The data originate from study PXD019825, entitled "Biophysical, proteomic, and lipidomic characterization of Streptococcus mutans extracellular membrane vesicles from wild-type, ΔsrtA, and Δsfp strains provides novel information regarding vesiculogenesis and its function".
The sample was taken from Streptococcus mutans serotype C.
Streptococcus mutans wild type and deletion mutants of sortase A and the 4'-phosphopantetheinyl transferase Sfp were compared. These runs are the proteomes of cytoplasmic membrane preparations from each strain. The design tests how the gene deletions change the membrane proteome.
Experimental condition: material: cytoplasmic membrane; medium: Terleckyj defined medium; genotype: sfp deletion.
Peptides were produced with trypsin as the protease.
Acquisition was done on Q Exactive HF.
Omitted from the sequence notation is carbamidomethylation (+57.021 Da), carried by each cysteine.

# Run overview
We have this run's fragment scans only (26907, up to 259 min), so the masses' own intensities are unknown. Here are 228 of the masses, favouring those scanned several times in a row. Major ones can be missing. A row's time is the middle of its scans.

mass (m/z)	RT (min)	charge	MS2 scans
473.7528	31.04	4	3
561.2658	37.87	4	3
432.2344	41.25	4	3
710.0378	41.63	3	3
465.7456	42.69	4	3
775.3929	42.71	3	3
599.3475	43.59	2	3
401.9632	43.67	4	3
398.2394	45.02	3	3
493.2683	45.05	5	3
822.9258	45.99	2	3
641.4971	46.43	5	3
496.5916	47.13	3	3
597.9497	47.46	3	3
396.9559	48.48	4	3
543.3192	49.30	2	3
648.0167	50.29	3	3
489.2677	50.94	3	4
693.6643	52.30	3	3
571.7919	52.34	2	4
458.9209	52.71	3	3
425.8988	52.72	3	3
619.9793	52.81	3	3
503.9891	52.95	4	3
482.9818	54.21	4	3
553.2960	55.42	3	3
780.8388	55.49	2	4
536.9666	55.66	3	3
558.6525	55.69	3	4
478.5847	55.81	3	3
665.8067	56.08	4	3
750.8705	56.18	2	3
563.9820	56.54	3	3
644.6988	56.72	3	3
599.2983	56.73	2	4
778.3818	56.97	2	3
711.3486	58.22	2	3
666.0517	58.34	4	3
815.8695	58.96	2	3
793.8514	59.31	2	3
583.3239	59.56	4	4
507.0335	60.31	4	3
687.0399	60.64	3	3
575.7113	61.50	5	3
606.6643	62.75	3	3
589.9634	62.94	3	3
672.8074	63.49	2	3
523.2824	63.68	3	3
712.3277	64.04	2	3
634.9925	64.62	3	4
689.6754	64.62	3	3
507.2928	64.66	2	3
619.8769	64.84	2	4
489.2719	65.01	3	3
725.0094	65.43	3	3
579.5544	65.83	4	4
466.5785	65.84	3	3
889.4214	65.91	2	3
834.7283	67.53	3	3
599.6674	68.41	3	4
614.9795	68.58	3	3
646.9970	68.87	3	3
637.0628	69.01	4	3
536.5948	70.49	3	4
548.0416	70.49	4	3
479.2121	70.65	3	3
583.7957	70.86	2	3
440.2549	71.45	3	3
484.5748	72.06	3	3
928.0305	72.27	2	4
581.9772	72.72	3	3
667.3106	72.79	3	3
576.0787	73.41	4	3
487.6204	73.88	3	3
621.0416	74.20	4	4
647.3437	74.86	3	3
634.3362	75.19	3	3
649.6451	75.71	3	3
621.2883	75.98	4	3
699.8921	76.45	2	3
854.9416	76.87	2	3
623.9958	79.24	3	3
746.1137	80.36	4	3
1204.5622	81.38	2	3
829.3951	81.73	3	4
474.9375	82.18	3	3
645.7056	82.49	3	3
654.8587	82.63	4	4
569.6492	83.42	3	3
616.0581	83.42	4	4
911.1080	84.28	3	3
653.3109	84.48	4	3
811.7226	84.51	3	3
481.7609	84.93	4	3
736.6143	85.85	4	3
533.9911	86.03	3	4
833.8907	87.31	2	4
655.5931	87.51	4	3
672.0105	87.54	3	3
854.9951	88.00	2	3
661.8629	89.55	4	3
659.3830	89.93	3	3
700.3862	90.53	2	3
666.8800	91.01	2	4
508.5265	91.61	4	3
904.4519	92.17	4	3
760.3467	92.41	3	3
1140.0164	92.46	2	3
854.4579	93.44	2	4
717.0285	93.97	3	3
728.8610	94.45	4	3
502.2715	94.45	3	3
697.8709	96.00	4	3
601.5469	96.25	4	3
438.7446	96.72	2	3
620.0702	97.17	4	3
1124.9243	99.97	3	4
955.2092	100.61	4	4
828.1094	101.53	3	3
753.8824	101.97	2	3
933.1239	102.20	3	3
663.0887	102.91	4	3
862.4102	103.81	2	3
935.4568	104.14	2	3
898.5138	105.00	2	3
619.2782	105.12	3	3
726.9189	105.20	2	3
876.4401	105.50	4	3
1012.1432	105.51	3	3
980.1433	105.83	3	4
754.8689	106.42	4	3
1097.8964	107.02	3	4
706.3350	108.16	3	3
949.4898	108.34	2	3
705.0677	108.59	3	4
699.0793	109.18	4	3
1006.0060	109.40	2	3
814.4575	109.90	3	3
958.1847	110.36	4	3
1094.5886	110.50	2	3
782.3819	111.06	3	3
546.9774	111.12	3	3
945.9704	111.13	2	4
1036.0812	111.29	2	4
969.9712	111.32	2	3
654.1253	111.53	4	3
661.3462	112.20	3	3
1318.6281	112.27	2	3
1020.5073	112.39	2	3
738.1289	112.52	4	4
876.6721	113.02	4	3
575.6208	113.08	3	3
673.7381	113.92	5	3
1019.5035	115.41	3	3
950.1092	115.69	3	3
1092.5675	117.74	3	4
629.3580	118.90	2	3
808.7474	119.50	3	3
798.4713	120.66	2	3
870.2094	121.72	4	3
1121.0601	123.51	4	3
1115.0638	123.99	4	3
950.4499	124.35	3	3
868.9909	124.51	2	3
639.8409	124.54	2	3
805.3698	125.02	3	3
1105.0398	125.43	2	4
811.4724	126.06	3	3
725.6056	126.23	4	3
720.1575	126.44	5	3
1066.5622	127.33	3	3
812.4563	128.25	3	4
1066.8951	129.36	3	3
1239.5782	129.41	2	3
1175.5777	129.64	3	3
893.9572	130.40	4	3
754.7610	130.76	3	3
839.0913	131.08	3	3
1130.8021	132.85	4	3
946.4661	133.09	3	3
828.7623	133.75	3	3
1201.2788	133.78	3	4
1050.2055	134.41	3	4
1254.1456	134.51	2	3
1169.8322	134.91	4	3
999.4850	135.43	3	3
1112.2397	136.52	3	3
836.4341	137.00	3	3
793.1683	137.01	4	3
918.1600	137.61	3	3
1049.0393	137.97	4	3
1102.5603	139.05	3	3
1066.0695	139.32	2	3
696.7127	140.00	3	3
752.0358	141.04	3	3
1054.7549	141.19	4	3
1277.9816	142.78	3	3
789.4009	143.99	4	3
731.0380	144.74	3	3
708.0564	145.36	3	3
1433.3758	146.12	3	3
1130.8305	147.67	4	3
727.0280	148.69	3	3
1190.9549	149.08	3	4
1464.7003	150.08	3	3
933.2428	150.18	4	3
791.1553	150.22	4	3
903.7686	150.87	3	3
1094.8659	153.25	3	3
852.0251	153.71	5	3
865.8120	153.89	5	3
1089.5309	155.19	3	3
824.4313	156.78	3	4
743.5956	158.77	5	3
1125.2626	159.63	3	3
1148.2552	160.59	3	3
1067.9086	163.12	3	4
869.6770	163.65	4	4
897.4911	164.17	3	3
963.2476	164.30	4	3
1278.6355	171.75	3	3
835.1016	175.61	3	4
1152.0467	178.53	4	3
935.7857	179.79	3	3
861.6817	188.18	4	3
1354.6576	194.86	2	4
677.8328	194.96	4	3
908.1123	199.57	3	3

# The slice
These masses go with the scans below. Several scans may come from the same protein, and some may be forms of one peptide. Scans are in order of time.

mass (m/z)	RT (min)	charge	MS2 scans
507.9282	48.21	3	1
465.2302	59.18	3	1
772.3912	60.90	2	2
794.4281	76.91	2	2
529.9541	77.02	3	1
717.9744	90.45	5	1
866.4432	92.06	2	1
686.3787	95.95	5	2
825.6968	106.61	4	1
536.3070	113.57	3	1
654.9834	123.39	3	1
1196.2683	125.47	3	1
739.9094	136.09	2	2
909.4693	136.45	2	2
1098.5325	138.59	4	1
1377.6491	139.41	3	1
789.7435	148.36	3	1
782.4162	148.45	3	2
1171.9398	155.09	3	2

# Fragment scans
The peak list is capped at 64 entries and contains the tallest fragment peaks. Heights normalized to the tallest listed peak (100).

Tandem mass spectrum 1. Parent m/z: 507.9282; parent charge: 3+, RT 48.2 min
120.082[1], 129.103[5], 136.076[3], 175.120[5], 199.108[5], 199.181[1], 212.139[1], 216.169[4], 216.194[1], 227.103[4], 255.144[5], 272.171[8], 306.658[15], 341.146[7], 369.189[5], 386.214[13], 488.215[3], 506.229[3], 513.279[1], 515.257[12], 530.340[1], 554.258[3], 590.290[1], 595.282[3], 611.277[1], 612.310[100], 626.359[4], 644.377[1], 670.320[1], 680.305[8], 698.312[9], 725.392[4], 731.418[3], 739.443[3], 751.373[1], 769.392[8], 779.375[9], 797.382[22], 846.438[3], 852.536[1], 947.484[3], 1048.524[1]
Best match: KYFDGSVIPENPR (prob. 0.99)
Protein: Alanine--tRNA ligase (alaS, Q8CWY0)
Fragment ions:
immonium F: 120.082
immonium Y: 136.076
y1: 175.120
internal PE-CO: 199.108
internal PE: 227.103
y2-NH3: 255.144
y2: 272.171
y5 2+: 306.658
b6-NH3 2+: 341.146
y3-NH3: 369.189
y3: 386.214
y4: 515.257
b4: 554.258
y5-NH3: 595.282
b5: 611.277
y5: 612.310
a6: 670.320
b6-H2O: 680.305
b6: 698.312
y6: 725.392
a7: 769.392
b7-H2O: 779.375
b7: 797.382
Apparently also in the isolation window: IINRLELMTTDSNNLKR, charge 4, m/z 508.53; its peaks: y4 530.340, y6 731.418, b6 739.443, y7 846.438, y8 947.484

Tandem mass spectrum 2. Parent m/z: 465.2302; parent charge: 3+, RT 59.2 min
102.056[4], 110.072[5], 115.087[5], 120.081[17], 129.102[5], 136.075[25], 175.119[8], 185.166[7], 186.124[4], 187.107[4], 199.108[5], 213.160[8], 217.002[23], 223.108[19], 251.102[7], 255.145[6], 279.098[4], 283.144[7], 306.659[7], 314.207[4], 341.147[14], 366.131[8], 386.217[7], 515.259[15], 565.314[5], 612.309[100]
Against scan 1, this peptide measures about 128.09 Da lighter. Shared peaks include scan 1's y1, y3, y4, y5 and y5 2+.
Best match: YFDGSVIPENPR (prob. 0.90)
Protein: Alanine--tRNA ligase (alaS, Q8CWY0)
Fragment ions:
immonium E: 102.056
immonium F: 120.081
immonium Y: 136.075
y1: 175.119
internal VI-CO: 185.166
internal SV: 187.107
internal VI: 213.160
y2-NH3: 255.145
a2: 283.144
y5 2+: 306.659
internal PEN: 341.147
y3: 386.217
y4: 515.259
y5: 612.309

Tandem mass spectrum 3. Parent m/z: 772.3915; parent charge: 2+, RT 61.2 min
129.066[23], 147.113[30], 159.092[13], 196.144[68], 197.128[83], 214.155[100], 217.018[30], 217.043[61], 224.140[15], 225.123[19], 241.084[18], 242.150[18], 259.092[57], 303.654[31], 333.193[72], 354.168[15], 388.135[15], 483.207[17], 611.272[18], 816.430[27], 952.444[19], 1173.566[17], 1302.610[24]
Best match: QIEEEVNQQIWK (prob. 0.90)
Protein: Alanine--tRNA ligase (alaS, Q8CWY0)
Fragment ions:
y1: 147.113
immonium W: 159.092
a2: 214.155
b2-H2O: 224.140
b2-NH3: 225.123
b2: 242.150
internal EE: 259.092
y2: 333.193
b3-NH3: 354.168
internal EEE: 388.135
b4-NH3: 483.207
b5-H2O: 611.272
y6: 816.430
b8-H2O: 952.444
y9: 1173.566
y10: 1302.610

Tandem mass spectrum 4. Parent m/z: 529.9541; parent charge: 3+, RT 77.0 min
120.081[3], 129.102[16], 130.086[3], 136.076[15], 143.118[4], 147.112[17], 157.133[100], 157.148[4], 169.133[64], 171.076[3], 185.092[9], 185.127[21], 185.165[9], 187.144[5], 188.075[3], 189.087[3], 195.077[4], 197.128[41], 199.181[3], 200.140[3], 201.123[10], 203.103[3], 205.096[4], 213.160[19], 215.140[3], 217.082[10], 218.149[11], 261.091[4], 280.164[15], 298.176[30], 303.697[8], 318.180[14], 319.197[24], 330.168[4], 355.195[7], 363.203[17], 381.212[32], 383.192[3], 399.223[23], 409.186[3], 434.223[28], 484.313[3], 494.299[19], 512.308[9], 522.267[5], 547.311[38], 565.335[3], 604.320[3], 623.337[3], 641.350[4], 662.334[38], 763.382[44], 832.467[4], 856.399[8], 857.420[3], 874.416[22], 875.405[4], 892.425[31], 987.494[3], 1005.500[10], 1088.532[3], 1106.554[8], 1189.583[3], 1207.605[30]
Best match: AIPVTTIETDLDTAK (prob. 0.99)
Protein: Alanine--tRNA ligase (alaS, Q8CWY0)
Fragment ions:
y1-H2O: 129.102
y1-NH3: 130.086
y1: 147.112
a2: 157.133
internal PV-CO: 169.133
internal TT-H2O: 185.092
b2: 185.127
internal TI-CO: 187.144
internal TD-CO: 189.087
internal PV: 197.128
y2-H2O: 200.140
y2-NH3: 201.123
internal TT: 203.103
internal TI: 215.140
internal TD: 217.082
y2: 218.149
internal PVT-H2O: 280.164
internal PVT: 298.176
y3: 319.197
internal TDL: 330.168
internal PVTT: 399.223
y4: 434.223
internal PVTTI: 512.308
y5: 547.311
b6-H2O: 565.335
internal PVTTIE: 641.350
y6: 662.334
y7: 763.382
y8-H2O: 874.416
y8-NH3: 875.405
y8: 892.425
y9-H2O: 987.494
y9: 1005.500
y10-H2O: 1088.532
y10: 1106.554
y11-H2O: 1189.583
y11: 1207.605

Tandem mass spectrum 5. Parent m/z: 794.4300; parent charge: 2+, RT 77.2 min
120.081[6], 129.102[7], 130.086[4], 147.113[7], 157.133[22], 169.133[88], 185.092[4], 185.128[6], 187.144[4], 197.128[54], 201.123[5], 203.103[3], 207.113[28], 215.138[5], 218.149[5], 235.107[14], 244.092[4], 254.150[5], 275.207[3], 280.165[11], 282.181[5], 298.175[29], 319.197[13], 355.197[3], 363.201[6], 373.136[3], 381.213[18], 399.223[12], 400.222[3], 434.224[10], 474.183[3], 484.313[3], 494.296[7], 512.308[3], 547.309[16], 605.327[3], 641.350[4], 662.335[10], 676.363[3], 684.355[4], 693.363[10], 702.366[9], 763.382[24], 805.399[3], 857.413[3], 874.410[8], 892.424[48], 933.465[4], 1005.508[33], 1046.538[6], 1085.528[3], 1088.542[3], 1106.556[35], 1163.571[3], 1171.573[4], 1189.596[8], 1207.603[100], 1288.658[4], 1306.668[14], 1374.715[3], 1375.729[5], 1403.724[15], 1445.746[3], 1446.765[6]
The same neutral mass as scan 4, at another charge and at about the same time. Shared peaks include that scan's y4, y5, y6, y7, y8, y9, y10 and y11.
Best match: AIPVTTIETDLDTAK (prob. 0.99)
Protein: Alanine--tRNA ligase (alaS, Q8CWY0)
Fragment ions:
y1-H2O: 129.102
y1-NH3: 130.086
y1: 147.113
a2: 157.133
internal PV-CO: 169.133
internal TT-H2O: 185.092
b2: 185.128
internal TI-CO: 187.144
internal PV: 197.128
y2-NH3: 201.123
internal TT: 203.103
internal TI: 215.138
y2: 218.149
internal PVT-H2O: 280.165
b3: 282.181
internal PVT: 298.175
y3: 319.197
internal PVTT: 399.223
y4: 434.224
internal PVTTI: 512.308
y5: 547.309
internal PVTTIE: 641.350
y6: 662.335
y13-H2O 2+: 693.363
y13 2+: 702.366
y7: 763.382
y8-H2O: 874.410
y8: 892.424
y9: 1005.508
y10-H2O: 1088.542
y10: 1106.556
y11-H2O: 1189.596
y11: 1207.603
y12-H2O: 1288.658
y12: 1306.668
y13: 1403.724

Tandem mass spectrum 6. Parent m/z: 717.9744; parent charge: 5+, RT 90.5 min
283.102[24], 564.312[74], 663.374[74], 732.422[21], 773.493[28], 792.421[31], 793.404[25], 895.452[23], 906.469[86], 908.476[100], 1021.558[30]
Best match: NHTATHLLHAALHNVIGNHATQAGSLNEVEFLR (prob. 0.60)
Protein: Alanine--tRNA ligase (alaS, Q8CWY0), if the peptide is right
Fragment ions:
y4: 564.312
y5: 663.374
y6: 792.421
y7: 906.469

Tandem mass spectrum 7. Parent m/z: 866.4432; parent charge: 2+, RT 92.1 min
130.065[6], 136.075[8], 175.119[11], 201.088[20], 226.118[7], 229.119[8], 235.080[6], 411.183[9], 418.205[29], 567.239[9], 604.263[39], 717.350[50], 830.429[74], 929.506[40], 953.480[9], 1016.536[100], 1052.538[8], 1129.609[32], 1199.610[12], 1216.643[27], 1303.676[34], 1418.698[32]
Best match: EALDSSLSVIIADNER (prob. 0.99)
Protein: a variant or close relative of Alanine--tRNA ligase (alaS, Q8CWY0)
Fragment ions:
y1: 175.119
b2: 201.088
internal LD: 229.119
b4-H2O: 411.183
y3: 418.205
y5: 604.263
y6: 717.350
y7: 830.429
y8: 929.506
y9: 1016.536
y10: 1129.609
y11-NH3: 1199.610
y11: 1216.643
y12: 1303.676
y13: 1418.698

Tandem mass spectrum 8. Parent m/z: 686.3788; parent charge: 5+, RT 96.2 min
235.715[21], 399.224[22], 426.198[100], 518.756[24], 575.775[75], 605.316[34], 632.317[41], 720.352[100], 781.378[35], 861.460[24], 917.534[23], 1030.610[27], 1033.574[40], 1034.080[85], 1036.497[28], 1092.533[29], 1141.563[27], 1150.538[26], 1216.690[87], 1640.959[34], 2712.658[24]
Best match: SKDHAIEPSANLVPVNDPTLLWINSGVATLKK (prob. 0.90)
Protein: Alanine--tRNA ligase (alaS, Q8CWY0)
Fragment ions:
internal PVND: 426.198
b10 2+: 518.756
b11 2+: 575.775
b12 2+: 632.317
b7: 781.378
y9: 917.534
y10: 1030.610
y19 2+: 1033.574
y19 2+ iso1: 1034.080
b10: 1036.497
b11: 1150.538
y11: 1216.690
y15: 1640.959

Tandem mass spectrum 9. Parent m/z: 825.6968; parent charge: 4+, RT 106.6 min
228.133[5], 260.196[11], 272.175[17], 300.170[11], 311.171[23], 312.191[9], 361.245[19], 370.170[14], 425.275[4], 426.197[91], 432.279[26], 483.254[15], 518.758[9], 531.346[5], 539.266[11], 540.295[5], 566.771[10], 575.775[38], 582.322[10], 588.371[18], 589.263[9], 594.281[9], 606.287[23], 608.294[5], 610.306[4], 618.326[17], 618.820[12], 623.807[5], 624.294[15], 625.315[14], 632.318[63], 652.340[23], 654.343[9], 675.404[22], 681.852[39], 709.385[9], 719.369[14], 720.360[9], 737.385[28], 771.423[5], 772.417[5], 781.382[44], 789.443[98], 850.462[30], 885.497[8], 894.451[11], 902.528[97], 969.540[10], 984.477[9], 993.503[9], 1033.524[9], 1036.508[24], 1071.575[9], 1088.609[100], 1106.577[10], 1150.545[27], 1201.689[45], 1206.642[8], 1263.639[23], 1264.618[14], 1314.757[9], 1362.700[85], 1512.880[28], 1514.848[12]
Relative to scan 8, the neutral mass is about 128.10 Da lighter. Shared peaks include that scan's b7, b10, b10 2+, b11, b11 2+ and b12 2+. Moved by the same mass, divided by the ion's charge: that scan's y9 to 789.443 (y8 here), y10 to 902.528 (y9 here), y11 to 1088.609 (y10 here), y15 to 1512.880 (y14 here), y19 2+ to 969.540 (y18 2+ here).
Best match: SKDHAIEPSANLVPVNDPTLLWINSGVATLK (prob. 0.99)
Protein: Alanine--tRNA ligase (alaS, Q8CWY0)
Fragment ions:
internal NL: 228.133
y2: 260.196
internal LW-CO: 272.175
internal LW: 300.170
internal PVN: 311.171
internal PTL: 312.191
y3: 361.245
internal PSAN: 370.170
internal PTLL: 425.275
internal PVND: 426.197
y4: 432.279
internal PSANL: 483.254
b10 2+: 518.758
y5: 531.346
b5: 539.266
b11-H2O 2+: 566.771
b11 2+: 575.775
internal PSANLV: 582.322
y6: 588.371
b12-NH3 2+: 623.807
internal PVNDPT: 624.294
b12 2+: 632.318
b6: 652.340
y7: 675.404
b13 2+: 681.852
y8-H2O: 771.423
y8-NH3: 772.417
b7: 781.382
y8: 789.443
y9-NH3: 885.497
b17 2+: 894.451
y9: 902.528
y18 2+: 969.540
b19-H2O 2+: 984.477
b19 2+: 993.503
b10: 1036.508
y30 3+: 1071.575
y10: 1088.609
b21 2+: 1106.577
b11: 1150.545
y11: 1201.689
b12: 1263.639
y12: 1314.757
b13: 1362.700
y14: 1512.880

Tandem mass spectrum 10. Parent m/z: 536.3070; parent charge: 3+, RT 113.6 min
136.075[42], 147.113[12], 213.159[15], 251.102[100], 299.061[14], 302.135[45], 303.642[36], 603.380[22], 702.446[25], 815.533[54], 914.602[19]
Best match: DYSDVLVLVASIGKK (prob. 0.90)
Protein: Alanine--tRNA ligase (alaS, Q8CWY0)
Fragment ions:
immonium Y: 136.075
y1: 147.113
internal VL: 213.159
a2: 251.102
internal SDV: 302.135
y6: 603.380
y7: 702.446
y8: 815.533
y9: 914.602

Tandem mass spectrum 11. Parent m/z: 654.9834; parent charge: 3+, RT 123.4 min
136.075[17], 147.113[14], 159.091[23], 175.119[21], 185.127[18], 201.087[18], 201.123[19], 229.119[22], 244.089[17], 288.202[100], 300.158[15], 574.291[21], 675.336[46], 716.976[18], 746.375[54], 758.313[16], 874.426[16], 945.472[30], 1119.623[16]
Best match: LDDDALDFIAQATNGDLR (prob. 0.99)
Protein: Replication-associated recombination protein A (IGS65_007070, A0AAX1K137)
Fragment ions:
y1: 175.119
internal AL: 185.127
a2: 201.123
b2: 229.119
y2: 288.202
y5: 574.291
y6: 675.336
y7: 746.375
b7: 758.313
y8: 874.426
y9: 945.472

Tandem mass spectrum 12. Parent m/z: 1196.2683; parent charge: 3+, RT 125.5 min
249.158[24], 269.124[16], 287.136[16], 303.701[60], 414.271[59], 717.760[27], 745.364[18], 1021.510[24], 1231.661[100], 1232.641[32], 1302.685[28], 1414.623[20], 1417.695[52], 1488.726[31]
Best match: TGQLTEQDWQNITLAQGTLADAPIYIDDTPGIK (prob. 0.60)
Protein: Replicative DNA helicase (dnaB, A0AAX1K1S2), if the peptide is right
Fragment ions:
y5-H2O 2+: 249.158
b3-H2O: 269.124
b3: 287.136
y4: 414.271
y7: 745.364
y9: 1021.510
y11: 1231.661
y12: 1302.685
b12: 1414.623
y13: 1417.695
y14: 1488.726

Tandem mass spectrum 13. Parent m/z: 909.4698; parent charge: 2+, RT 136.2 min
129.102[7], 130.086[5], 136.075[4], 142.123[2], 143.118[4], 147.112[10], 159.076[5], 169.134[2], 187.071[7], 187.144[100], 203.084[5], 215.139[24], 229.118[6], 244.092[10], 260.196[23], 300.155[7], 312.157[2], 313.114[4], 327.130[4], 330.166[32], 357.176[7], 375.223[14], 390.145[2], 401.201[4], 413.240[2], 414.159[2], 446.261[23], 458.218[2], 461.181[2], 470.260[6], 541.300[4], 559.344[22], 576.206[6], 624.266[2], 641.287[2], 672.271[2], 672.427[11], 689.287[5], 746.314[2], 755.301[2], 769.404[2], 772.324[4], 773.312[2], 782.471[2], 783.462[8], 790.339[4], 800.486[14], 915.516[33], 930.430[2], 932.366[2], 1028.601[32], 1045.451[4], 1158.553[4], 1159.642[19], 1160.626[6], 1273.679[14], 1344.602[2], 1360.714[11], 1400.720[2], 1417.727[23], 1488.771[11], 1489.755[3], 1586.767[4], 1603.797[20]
Best match: TIDAGSNMLDQLLADLK (prob. 0.99)
Protein: Alanine--tRNA ligase (alaS, Q8CWY0)
Fragment ions:
y1-H2O: 129.102
y1-NH3: 130.086
y1: 147.112
internal DA-CO: 159.076
internal DA: 187.071
a2: 187.144
b2: 215.139
internal ID: 229.118
internal DQ: 244.092
y2: 260.196
internal IDA: 300.155
b3-H2O: 312.157
b3: 330.166
internal LDQ: 357.176
y3: 375.223
internal GSNM: 390.145
b4: 401.201
internal LLAD: 413.240
y4: 446.261
internal LDQL: 470.260
y5: 559.344
b7-H2O: 641.287
y6: 672.427
b8-H2O: 772.324
b8-NH3: 773.312
y7-H2O: 782.471
y7-NH3: 783.462
b8: 790.339
y7: 800.486
y8: 915.516
y9: 1028.601
y10: 1159.642
y11: 1273.679
y12: 1360.714
y13: 1417.727
y14: 1488.771
y15-NH3: 1586.767
y15: 1603.797

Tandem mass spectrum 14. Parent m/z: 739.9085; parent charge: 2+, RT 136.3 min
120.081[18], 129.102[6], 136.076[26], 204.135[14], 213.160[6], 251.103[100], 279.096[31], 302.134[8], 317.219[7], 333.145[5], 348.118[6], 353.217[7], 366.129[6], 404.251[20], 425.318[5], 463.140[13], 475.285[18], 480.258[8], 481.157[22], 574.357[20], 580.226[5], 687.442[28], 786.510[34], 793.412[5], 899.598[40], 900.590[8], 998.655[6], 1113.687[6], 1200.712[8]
Compared with scan 10, this peptide measures about 128.10 Da lighter. Moved by the same mass: scan 10's y6 to 475.285 (y5 here), y7 to 574.357 (y6 here), y8 to 687.442 (y7 here), y9 to 786.510 (y8 here).
Best match: DYSDVLVLVASIGK (prob. 0.99)
Protein: Alanine--tRNA ligase (alaS, Q8CWY0)
Fragment ions:
y1-H2O: 129.102
immonium Y: 136.076
y2: 204.135
internal VL: 213.160
a2: 251.103
b2: 279.096
internal SDV: 302.134
y3: 317.219
b3-H2O: 348.118
b3: 366.129
y4: 404.251
b4-H2O: 463.140
y5: 475.285
b4: 481.157
y6: 574.357
b5: 580.226
y7: 687.442
y8: 786.510
y9: 899.598
y10: 998.655
y11: 1113.687
y12: 1200.712

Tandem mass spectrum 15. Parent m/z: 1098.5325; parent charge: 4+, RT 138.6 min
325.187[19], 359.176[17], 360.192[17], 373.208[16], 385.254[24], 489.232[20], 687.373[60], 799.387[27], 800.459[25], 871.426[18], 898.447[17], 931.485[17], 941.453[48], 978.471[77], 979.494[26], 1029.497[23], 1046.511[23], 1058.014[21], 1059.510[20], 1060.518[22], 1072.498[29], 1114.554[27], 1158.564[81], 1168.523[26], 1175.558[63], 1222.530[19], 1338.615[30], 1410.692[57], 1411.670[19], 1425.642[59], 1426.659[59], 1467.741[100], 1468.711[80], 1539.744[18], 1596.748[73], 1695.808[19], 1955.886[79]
Best match: unidentified

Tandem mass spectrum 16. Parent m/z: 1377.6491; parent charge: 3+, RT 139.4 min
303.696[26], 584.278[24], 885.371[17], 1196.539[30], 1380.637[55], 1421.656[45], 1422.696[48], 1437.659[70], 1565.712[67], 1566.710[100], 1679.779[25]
Best match: WIECGVEPSHLIPIEDNFWEIGAGPSGPDTEIFFDR via the M+1 peak (prob. 0.55)
Protein: a variant or close relative of Alanine--tRNA ligase (alaS, Q8CWY0), if the peptide is right
Fragment ions:
y4: 584.278
y10: 1196.539
y12: 1380.637
b12: 1421.656
y13: 1437.659
y15: 1565.712
y15 iso1: 1566.710

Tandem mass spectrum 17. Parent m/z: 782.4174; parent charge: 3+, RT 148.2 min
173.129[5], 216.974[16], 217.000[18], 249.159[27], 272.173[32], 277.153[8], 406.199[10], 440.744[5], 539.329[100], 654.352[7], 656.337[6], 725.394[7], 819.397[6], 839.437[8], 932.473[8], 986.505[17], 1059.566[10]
Best match: YIEIWNIVLSQFNADPAVPR (prob. 0.99)
Protein: Alanine--tRNA ligase (alaS, Q8CWY0)
Fragment ions:
a2: 249.159
y2: 272.173
b2: 277.153
b3: 406.199
y5: 539.329
y6: 654.352
y7: 725.394
b6: 819.397
y8: 839.437
b7: 932.473
y9: 986.505

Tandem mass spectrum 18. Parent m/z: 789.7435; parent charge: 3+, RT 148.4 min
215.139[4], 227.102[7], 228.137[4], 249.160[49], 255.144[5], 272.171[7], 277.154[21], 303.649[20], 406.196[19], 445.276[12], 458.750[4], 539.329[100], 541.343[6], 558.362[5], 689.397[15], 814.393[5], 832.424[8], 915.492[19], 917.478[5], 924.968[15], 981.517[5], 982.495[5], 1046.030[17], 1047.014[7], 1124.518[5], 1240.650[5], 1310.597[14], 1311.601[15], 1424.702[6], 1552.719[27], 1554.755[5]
Best match: YIEIWNIVLSQFNADPAVPR plus a sodium ion in place of a proton (+21.982 Da), site not determined (prob. 0.40)
Protein: Alanine--tRNA ligase (alaS, Q8CWY0), if the peptide is right
Fragment ions:
a2: 249.160
y2-NH3: 255.144
y2: 272.171
b2: 277.154
b3: 406.196
y5: 539.329
y16 2+: 924.968
y17 2+: 981.517
y18 2+: 1046.030

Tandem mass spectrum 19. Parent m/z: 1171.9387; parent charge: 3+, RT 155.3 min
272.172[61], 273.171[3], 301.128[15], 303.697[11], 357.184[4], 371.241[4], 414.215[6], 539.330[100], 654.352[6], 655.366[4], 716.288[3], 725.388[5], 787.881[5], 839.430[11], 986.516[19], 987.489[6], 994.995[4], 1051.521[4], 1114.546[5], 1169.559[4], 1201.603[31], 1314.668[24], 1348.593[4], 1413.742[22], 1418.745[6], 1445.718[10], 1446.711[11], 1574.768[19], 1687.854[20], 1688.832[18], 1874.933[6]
Against scan 17, this peptide measures about 1168.56 Da heavier. Shared peaks include scan 17's y2, y5, y6, y7, y8 and y9. Moved by the same mass: scan 17's b2 to 1445.718 (b12 here), b3 to 1574.768 (b13 here).
Best match: LLAEDIENDRYIEIWNIVLSQFNADPAVPR (prob. 0.99)
Protein: Alanine--tRNA ligase (alaS, Q8CWY0)
Fragment ions:
y2: 272.172
internal WN: 301.128
y3: 371.241
internal IWN: 414.215
y5: 539.330
y6: 654.352
b6: 655.366
y7: 725.388
b13 2+: 787.881
y8: 839.430
y9: 986.516
y10: 1114.546
b10: 1169.559
y11: 1201.603
y12: 1314.668
y13: 1413.742
b12: 1445.718
b12 iso1: 1446.711
b13: 1574.768
b14: 1687.854

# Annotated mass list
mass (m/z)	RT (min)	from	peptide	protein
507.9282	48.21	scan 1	KYFDGSVIPENPR	alaS
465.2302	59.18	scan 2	YFDGSVIPENPR	alaS
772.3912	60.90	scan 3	QIEEEVNQQIWK	alaS
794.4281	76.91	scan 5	AIPVTTIETDLDTAK	alaS
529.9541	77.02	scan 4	AIPVTTIETDLDTAK	alaS
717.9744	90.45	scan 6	NHTATHLLHAALHNVIGNHATQAGSLNEVEFLR (uncertain)	alaS, if the peptide is right
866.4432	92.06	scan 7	EALDSSLSVIIADNER	a variant or close relative of alaS
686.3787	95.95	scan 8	SKDHAIEPSANLVPVNDPTLLWINSGVATLKK	alaS
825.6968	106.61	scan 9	SKDHAIEPSANLVPVNDPTLLWINSGVATLK	alaS
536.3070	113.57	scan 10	DYSDVLVLVASIGKK	alaS
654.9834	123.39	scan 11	LDDDALDFIAQATNGDLR	Replication-associated recombination protein A (A0AAX1K137)
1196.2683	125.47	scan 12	TGQLTEQDWQNITLAQGTLADAPIYIDDTPGIK (uncertain)	dnaB, if the peptide is right
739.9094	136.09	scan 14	DYSDVLVLVASIGK	alaS
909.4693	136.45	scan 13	TIDAGSNMLDQLLADLK	alaS
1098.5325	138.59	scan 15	unlabelled	-
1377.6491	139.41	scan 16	WIECGVEPSHLIPIEDNFWEIGAGPSGPDTEIFFDR via the M+1 peak (uncertain)	a variant or close relative of alaS, if the peptide is right
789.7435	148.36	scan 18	YIEIWNIVLSQFNADPAVPR, carrying a sodium ion in place of a proton (+21.982 Da) at an undetermined site (only a guess)	alaS, if the peptide is right
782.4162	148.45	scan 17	YIEIWNIVLSQFNADPAVPR	alaS
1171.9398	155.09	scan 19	LLAEDIENDRYIEIWNIVLSQFNADPAVPR	alaS

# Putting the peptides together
- Scans 1, 2, 3, 4, 5, 7, 8, 9, 10, 13, 14, 17 and 19: 12 peptides of Alanine--tRNA ligase (alaS, Q8CWY0) or of its close relatives. Scans 6, 16 and 18 may belong here too.